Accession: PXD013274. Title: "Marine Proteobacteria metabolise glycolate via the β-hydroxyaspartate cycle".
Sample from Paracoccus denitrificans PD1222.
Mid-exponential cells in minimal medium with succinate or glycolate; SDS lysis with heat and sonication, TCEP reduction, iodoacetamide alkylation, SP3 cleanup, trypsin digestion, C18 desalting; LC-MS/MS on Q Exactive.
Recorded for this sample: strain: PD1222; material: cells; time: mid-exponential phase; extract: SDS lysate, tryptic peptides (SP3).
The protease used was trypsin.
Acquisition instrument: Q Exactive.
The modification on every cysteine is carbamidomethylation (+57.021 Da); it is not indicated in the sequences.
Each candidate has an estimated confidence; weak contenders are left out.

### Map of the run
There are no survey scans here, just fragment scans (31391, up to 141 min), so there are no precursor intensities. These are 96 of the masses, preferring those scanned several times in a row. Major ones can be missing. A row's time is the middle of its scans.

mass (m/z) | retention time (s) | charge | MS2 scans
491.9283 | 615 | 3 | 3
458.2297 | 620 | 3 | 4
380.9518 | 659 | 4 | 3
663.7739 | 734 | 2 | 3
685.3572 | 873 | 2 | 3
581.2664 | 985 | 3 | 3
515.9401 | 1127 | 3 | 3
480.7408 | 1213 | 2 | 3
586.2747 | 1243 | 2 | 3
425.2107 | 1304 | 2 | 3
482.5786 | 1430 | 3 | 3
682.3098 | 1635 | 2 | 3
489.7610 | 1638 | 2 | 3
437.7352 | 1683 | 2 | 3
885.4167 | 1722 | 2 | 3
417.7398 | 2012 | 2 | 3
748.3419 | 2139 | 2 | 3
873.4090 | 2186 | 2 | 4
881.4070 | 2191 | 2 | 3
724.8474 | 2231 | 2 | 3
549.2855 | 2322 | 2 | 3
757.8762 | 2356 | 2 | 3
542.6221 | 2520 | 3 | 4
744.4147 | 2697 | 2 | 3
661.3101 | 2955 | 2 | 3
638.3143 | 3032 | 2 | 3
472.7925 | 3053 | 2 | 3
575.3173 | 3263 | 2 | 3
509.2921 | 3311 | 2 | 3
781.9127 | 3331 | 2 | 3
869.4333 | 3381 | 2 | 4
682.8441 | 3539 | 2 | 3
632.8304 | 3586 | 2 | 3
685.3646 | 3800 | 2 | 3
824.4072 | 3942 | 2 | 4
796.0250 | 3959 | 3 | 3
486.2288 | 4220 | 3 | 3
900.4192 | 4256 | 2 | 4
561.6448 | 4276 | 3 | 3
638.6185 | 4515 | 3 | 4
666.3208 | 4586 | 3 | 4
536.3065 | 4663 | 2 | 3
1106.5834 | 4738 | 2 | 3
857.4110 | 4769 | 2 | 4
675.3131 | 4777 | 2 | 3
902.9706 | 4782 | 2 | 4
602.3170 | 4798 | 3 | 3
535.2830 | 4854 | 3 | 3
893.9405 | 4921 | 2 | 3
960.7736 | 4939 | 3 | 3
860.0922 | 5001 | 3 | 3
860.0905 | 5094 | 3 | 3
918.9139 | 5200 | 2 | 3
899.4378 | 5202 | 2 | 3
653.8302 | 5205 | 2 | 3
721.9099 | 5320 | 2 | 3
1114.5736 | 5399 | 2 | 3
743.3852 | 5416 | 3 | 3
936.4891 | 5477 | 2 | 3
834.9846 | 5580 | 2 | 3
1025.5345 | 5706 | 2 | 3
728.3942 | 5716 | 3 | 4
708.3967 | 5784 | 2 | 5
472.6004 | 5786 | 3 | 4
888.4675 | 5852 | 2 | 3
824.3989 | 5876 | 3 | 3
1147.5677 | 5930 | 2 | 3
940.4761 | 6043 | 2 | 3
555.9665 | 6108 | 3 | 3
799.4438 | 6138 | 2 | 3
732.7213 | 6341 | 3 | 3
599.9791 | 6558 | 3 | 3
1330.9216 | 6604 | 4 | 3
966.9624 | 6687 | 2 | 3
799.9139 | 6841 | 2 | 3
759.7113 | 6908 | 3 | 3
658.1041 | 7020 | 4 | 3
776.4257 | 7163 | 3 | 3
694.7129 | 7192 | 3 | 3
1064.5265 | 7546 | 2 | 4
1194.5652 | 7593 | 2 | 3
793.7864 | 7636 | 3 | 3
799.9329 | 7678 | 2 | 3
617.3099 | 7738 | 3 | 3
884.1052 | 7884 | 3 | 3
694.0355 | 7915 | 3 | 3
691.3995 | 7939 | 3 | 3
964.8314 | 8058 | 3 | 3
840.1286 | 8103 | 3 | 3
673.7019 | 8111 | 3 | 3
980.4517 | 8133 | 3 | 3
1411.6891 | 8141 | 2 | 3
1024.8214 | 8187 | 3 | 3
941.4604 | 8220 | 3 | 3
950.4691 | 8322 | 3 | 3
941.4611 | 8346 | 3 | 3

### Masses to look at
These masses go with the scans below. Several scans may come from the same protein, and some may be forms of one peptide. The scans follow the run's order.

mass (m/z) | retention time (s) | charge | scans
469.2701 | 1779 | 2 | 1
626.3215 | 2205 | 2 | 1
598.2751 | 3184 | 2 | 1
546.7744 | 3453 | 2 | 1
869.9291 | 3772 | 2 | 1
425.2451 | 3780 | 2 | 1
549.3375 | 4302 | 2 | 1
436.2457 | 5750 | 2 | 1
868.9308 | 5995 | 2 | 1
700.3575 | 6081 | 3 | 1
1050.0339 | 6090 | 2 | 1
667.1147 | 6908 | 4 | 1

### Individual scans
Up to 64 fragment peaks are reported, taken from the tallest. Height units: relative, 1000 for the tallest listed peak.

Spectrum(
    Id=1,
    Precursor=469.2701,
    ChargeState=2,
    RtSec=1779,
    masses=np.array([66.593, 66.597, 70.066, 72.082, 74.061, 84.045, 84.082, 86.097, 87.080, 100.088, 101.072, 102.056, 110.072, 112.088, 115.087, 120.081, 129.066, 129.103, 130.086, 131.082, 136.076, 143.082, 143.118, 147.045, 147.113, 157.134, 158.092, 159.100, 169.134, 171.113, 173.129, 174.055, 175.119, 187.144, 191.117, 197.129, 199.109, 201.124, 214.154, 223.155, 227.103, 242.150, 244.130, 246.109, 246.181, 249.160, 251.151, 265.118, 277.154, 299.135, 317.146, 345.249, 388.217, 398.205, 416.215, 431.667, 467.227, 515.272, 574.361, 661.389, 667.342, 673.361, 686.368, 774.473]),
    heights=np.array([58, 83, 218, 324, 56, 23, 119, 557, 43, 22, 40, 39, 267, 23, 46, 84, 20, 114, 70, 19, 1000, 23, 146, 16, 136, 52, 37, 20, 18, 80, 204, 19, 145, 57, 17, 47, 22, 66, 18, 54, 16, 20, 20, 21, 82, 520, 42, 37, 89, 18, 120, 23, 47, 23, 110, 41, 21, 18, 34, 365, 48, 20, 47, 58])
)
Suggested sequence: YLSSAAVVK
Certainty: confident, 99%
Source protein: Extracellular solute-binding protein, family 5 (Pden_0239, A1AYK9)
Peak identities:
y1	147.11
y2	246.18
y3	345.25
y6	574.36
y7	661.39
y8	774.47
b2	277.15
y1-H2O	129.10
y1-NH3	130.09
a2	249.16
internal-AA-CO	115.09
internal-AA	143.08
internal-AV-CO	143.12
internal-AV	171.11
internal-LS-CO	173.13
internal-LS	201.12
internal-AAV	242.15
internal-SSA	246.11
internal-SSAA	317.15
immonium V	72.08
immonium K-NH3	84.08
immonium L/I	86.10
immonium Y	136.08

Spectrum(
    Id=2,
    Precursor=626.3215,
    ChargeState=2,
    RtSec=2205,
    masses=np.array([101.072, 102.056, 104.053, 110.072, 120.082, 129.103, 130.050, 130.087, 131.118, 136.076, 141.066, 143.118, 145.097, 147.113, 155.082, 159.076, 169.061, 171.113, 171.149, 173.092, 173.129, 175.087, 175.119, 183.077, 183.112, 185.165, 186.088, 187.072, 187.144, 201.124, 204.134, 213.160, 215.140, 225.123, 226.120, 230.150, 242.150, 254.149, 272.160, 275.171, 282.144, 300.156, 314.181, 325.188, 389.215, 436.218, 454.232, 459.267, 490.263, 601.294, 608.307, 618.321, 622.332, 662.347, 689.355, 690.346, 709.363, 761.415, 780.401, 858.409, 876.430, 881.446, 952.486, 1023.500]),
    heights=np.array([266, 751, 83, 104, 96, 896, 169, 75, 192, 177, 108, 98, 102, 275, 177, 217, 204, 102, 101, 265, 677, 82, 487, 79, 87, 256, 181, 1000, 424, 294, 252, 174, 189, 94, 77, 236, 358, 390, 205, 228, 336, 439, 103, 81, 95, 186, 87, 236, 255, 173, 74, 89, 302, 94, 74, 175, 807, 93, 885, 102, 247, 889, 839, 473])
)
Suggested sequence: EGIATASYANVR
Certainty: confident, 99%
Source protein: Extracellular solute-binding protein, family 5 (Pden_0239, A1AYK9)
Peak identities:
y1	175.12
y4	459.27
y5	622.33
y6	709.36
y7	780.40
y8	881.45
y9	952.49
b2	187.07
b3	300.16
b2-H2O	169.06
b3-H2O	282.14
b5-H2O	454.23
a1	102.06
a2	159.08
a3	272.16
internal-GI-CO	143.12
internal-AT-CO	145.10
internal-AT-H2O	155.08
internal-GI	171.11
internal-AT	173.09
internal-AN	186.09
internal-GIA	242.15
immonium Y	136.08

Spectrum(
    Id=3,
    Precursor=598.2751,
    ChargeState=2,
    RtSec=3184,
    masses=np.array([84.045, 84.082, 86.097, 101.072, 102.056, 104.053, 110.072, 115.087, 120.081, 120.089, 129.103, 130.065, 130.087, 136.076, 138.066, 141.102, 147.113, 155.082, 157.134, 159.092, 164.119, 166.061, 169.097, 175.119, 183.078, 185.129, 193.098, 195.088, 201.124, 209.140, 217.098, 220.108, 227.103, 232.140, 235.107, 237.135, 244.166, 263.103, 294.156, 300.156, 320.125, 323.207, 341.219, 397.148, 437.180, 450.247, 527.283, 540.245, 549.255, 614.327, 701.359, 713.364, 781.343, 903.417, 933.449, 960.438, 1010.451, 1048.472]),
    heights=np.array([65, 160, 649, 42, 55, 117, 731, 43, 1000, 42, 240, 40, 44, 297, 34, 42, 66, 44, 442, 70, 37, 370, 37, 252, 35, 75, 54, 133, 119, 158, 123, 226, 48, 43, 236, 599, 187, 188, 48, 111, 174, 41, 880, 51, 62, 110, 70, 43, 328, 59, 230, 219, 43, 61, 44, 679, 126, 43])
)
Suggested sequence: FDGYWGEPPK
Certainty: confident, 99%
Source protein: Extracellular solute-binding protein, family 5 (Pden_0239, A1AYK9)
Peak identities:
y1	147.11
y2	244.17
y3	341.22
y5	527.28
y6	713.36
y8	933.45
y9	1048.47
b2	263.10
b3	320.13
y1-H2O	129.10
y1-NH3	130.09
y3-H2O	323.21
a2	235.11
immonium E-H2O	84.05
immonium K-NH3	84.08
immonium E	102.06
immonium F	120.08
immonium Y	136.08
immonium W	159.09

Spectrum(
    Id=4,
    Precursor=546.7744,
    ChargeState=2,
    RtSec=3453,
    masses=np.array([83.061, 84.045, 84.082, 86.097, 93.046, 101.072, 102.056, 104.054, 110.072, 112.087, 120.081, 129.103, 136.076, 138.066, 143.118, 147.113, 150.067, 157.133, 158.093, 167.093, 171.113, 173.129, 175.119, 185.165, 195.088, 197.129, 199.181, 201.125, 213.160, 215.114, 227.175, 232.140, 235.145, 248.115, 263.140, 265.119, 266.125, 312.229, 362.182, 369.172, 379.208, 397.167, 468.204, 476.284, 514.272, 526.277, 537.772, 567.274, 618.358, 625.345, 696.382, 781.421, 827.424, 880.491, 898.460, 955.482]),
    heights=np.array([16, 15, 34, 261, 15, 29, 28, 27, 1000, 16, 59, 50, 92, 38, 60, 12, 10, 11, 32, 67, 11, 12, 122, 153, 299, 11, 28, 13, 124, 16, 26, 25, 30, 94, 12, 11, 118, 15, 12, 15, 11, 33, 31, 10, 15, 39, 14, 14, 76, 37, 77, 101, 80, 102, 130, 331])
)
Suggested sequence: HGAMAVFFGR
Certainty: confident, 99%
Source protein: DedA family protein (Pden_3867, A1B8T9)
Peak identities:
y1	175.12
y2	232.14
y3	379.21
y4	526.28
y5	625.35
y6	696.38
y7	827.42
y8	898.46
y9	955.48
b2	195.09
b3	266.13
b4	397.17
b5	468.20
b6	567.27
y1-NH3	158.09
y2-NH3	215.11
y3-NH3	362.18
b3-H2O	248.12
a2	167.09
a4	369.17
precursor-H2O++	537.77
internal-AV-CO	143.12
internal-AV	171.11
immonium M	104.05
immonium H	110.07
immonium R-NH3	112.09
immonium F	120.08

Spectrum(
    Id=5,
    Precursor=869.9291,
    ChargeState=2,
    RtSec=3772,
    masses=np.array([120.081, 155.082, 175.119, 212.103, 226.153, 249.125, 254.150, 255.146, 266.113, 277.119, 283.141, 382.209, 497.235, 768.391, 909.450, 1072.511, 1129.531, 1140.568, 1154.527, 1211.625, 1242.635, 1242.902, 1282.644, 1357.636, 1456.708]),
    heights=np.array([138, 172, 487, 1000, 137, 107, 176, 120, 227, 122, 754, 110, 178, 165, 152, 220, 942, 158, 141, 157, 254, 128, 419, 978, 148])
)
Suggested sequence: NPAVDIGYQVESGYAR
Certainty: probable, 90%
Source protein: Extracellular solute-binding protein, family 5 (Pden_0239, A1AYK9)
Peak identities:
y1	175.12
y8	909.45
y9	1072.51
y10	1129.53
y11	1242.64
y12	1357.64
y13	1456.71
b2	212.10
b3	283.14
b4	382.21
b5	497.24
b3-NH3	266.11
a3	255.15

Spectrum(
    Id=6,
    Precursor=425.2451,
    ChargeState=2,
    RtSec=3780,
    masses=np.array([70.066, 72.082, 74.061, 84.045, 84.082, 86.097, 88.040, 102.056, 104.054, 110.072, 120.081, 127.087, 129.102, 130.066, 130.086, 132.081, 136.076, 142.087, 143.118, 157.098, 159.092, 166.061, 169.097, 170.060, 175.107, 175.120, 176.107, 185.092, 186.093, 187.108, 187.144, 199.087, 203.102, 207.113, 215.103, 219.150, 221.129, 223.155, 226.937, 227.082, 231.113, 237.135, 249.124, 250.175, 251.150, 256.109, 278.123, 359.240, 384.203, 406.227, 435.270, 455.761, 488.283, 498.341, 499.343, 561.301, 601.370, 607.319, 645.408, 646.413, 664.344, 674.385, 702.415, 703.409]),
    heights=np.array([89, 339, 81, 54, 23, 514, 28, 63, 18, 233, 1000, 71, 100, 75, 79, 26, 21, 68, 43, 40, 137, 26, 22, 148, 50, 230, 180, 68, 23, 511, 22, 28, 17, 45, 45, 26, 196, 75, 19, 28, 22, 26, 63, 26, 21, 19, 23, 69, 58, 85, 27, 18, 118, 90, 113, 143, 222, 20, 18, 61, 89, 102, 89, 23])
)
Suggested sequence: FTLEALR
Certainty: confident, 98%
Source protein: Initiator RepB protein (Pden_5034, A1BC50)
Peak identities:
y1	175.12
y3	359.24
y4	488.28
y5	601.37
y6	702.42
b2	249.12
b2-H2O	231.11
a2	221.13
immonium T	74.06
immonium E-H2O	84.05
immonium L/I	86.10
immonium E	102.06
immonium F	120.08

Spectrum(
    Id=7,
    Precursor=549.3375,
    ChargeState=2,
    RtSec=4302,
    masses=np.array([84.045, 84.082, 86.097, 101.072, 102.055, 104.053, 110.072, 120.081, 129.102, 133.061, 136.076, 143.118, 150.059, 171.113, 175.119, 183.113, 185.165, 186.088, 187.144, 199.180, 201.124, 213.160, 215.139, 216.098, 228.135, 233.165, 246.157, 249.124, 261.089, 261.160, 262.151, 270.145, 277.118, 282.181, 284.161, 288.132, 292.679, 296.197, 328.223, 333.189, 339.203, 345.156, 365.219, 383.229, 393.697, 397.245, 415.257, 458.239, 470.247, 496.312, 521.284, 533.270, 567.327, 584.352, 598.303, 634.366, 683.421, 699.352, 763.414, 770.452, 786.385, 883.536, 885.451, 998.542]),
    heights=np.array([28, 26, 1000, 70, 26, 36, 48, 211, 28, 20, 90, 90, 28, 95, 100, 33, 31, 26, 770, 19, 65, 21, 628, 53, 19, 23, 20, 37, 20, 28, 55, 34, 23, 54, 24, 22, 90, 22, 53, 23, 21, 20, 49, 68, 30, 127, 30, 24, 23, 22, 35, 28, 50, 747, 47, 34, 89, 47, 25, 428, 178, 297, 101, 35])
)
Suggested sequence: TLISVPAGLAR
Certainty: probable, 95%
Source protein: DedA family protein (Pden_3867, A1B8T9)
Peak identities:
y1	175.12
y2	246.16
y6	584.35
y6++	292.68
y7	683.42
y8	770.45
y9	883.54
b2	215.14
b3	328.22
b4	415.26
y6-NH3	567.33
b4-H2O	397.25
b5-H2O	496.31
a2	187.14
internal-IS-H2O	183.11
internal-IS	201.12
internal-SVP	284.16
internal-PAGL	339.20
immonium L/I	86.10
Probably co-isolated: LGLGGTFLVSTGAHTGR (3+), giving b2 171.11, y3 333.19, y4 470.25, y6 598.30, y7 699.35, y8 786.39, y9 885.45, y10 998.54

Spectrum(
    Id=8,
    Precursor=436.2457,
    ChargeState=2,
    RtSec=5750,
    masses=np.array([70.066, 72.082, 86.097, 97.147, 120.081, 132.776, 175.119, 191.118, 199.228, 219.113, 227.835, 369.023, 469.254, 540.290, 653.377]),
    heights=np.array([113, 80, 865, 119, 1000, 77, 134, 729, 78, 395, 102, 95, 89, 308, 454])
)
Suggested sequence: AFLAFFR
Certainty: confident, 99%
Source protein: Initiator RepB protein (Pden_5034, A1BC50)
Peak identities:
y1	175.12
y3	469.25
y4	540.29
y5	653.38
b2	219.11
a2	191.12
immonium L/I	86.10
immonium F	120.08

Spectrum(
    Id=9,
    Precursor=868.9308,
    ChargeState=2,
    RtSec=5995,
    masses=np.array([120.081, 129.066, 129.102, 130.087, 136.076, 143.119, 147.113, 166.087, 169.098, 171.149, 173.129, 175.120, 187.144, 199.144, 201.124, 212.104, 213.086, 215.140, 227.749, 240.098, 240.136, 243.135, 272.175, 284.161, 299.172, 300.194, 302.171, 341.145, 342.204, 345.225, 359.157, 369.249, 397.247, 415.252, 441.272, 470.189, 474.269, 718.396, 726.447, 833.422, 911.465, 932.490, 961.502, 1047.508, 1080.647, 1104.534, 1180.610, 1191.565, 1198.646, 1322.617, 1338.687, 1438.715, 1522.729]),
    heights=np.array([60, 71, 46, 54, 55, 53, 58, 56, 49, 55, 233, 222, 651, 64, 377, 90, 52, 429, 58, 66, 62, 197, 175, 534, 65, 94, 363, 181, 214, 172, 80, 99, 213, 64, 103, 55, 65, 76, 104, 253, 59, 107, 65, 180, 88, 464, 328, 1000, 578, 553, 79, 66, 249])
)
Suggested sequence: TLSLMSGDVDMIEAVR
Certainty: confident, 99%
Source protein: Extracellular solute-binding protein, family 5 (Pden_0239, A1AYK9)
Peak identities:
y1	175.12
y3	345.23
y4	474.27
y6	718.40
y7	833.42
y8	932.49
y9	1047.51
y10	1104.53
y11	1191.57
y12	1322.62
y14	1522.73
b2	215.14
b3	302.17
b4	415.25
b3-H2O	284.16
b4-H2O	397.25
a2	187.14
internal-LS-CO	173.13
internal-LS	201.12
internal-IE	243.14
internal-SGDV	359.16

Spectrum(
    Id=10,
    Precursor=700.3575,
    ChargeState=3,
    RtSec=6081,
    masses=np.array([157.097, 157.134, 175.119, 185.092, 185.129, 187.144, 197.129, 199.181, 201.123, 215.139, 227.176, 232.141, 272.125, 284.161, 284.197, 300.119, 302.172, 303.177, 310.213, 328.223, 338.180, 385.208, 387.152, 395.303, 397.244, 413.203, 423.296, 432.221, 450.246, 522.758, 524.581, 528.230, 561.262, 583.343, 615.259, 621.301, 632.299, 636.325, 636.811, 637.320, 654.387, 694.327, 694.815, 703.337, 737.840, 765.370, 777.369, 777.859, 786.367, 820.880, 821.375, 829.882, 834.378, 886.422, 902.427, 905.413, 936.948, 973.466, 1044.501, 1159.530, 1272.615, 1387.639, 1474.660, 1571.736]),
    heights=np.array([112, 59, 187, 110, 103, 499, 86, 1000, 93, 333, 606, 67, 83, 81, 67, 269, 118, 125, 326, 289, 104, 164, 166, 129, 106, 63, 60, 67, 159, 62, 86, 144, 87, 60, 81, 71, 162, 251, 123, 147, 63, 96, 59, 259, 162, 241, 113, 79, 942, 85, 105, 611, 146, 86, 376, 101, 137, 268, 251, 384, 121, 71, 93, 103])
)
Suggested sequence: LLTLSPSDIDAAHEWFQR
Certainty: confident, 99%
Source protein: DedA family protein (Pden_3867, A1B8T9)
Peak identities:
y1	175.12
y2	303.18
y3	450.25
y4	636.33
y5	765.37
y6	902.43
y7	973.47
y8	1044.50
y8++	522.76
y9	1159.53
y10	1272.62
y10++	636.81
y11	1387.64
y11++	694.33
y12	1474.66
y12++	737.84
y13	1571.74
y13++	786.37
y14++	829.88
y15++	886.42
y16++	936.95
b2	227.18
b3	328.22
y13-H2O++	777.37
y13-NH3++	777.86
y14-H2O++	820.88
y14-NH3++	821.38
b3-H2O	310.21
b4-H2O	423.30
a2	199.18
internal-SP-CO	157.10
internal-SP	185.09
internal-LT-CO	187.14
internal-LT-H2O	197.13
internal-LS	201.12
internal-LT	215.14
internal-SPS	272.13
internal-TLS-H2O	284.16
internal-PSD	300.12
internal-TLS	302.17
internal-SPSD	387.15
internal-PSDI	413.20
internal-PSDID	528.23
Probably co-isolated: IAEAVVAVEEDAAMAAEAEGR (3+), giving b2 185.13, y2 232.14, b4 385.21, y4 432.22, y5 561.26, b6 583.34, y6 632.30, b7 654.39, y7 703.34, y8 834.38, y9 905.41

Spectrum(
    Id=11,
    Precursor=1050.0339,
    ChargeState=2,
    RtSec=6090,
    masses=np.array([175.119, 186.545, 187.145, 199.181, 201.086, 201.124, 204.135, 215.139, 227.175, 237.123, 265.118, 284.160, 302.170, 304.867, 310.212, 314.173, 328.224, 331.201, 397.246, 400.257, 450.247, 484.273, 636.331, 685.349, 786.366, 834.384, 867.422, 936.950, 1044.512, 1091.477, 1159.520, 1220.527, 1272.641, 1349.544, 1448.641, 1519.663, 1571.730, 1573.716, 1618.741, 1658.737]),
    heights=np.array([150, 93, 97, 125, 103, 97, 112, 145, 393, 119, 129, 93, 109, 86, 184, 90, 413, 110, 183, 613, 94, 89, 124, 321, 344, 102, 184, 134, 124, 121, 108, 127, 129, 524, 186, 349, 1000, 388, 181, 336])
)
Same neutral mass as scan 10, at another charge and at about the same time. The peaks in common include scan 10's y1, y3, y4, y8, y9, y13, y13++ and y16++.
Suggested sequence: LLTLSPSDIDAAHEWFQR
Certainty: confident, 99%
Source protein: DedA family protein (Pden_3867, A1B8T9)
Peak identities:
y1	175.12
y3	450.25
y4	636.33
y8	1044.51
y9	1159.52
y13	1571.73
y13++	786.37
y16++	936.95
b2	227.18
b3	328.22
b3-H2O	310.21
a2	199.18
internal-LT-CO	187.15
internal-LS	201.12
internal-LT	215.14
internal-TLS-H2O	284.16
internal-TLS	302.17

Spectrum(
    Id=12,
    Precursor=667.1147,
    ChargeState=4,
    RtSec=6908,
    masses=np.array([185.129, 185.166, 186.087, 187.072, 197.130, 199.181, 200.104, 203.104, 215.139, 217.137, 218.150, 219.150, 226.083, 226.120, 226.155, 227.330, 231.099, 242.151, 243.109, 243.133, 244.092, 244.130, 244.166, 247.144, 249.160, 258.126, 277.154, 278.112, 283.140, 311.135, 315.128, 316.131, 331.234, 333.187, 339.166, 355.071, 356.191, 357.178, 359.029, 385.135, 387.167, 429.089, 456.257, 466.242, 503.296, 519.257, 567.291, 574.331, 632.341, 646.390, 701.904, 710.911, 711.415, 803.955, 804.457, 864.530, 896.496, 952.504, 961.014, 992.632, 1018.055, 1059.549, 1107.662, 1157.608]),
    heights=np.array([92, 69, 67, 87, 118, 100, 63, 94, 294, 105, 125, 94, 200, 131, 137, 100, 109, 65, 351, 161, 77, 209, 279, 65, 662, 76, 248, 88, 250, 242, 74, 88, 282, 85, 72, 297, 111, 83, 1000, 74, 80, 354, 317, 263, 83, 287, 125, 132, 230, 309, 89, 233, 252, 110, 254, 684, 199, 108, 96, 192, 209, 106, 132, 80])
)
Suggested sequence: IYNQLLENAWEAIDKPVTHVIAK
Certainty: confident, 99%
Source protein: Initiator RepB protein (Pden_5034, A1BC50)
Peak identities:
y2	218.15
y3	331.23
y8	864.53
y9	992.63
y10	1107.66
y12++	646.39
y13++	710.91
y14++	803.96
y16++	896.50
y17++	961.01
b2	277.15
b4	519.26
b5	632.34
b9	1059.55
y13-H2O++	701.90
y17-NH3++	952.50
a2	249.16
internal-ENA	315.13
internal-LEN-H2O	339.17
internal-NQL	356.19
internal-LEN	357.18
internal-AWE	387.17
y13++ 13C	711.42

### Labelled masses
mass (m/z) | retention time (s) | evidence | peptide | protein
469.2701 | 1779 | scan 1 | YLSSAAVVK | Extracellular solute-binding protein, family 5 (A1AYK9)
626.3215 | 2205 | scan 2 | EGIATASYANVR | Extracellular solute-binding protein, family 5 (A1AYK9)
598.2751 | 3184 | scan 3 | FDGYWGEPPK | Extracellular solute-binding protein, family 5 (A1AYK9)
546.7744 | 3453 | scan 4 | HGAMAVFFGR | DedA family protein (A1B8T9)
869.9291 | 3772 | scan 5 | NPAVDIGYQVESGYAR | Extracellular solute-binding protein, family 5 (A1AYK9)
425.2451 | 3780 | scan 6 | FTLEALR | Initiator RepB protein (A1BC50)
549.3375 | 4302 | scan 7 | TLISVPAGLAR | DedA family protein (A1B8T9)
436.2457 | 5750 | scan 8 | AFLAFFR | Initiator RepB protein (A1BC50)
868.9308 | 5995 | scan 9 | TLSLMSGDVDMIEAVR | Extracellular solute-binding protein, family 5 (A1AYK9)
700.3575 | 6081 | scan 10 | LLTLSPSDIDAAHEWFQR | DedA family protein (A1B8T9)
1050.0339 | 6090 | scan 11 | LLTLSPSDIDAAHEWFQR | DedA family protein (A1B8T9)
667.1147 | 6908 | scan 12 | IYNQLLENAWEAIDKPVTHVIAK | Initiator RepB protein (A1BC50)

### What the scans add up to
- Scans 1, 2, 3, 5 and 9: 5 peptides of Extracellular solute-binding protein, family 5 (Pden_0239, A1AYK9). These scans cover residues 132-143, 214-223, 239-254, 432-440 and 505-520 of its 529 residues.
- Scans 4, 7, 10 and 11: 3 peptides of DedA family protein (Pden_3867, A1B8T9). These scans cover residues 90-117 and 124-134 of its 198 residues.
- Scans 6, 8 and 12: 3 peptides of Initiator RepB protein (Pden_5034, A1BC50). These scans cover residues 40-62, 173-179 and 326-332 of its 340 residues.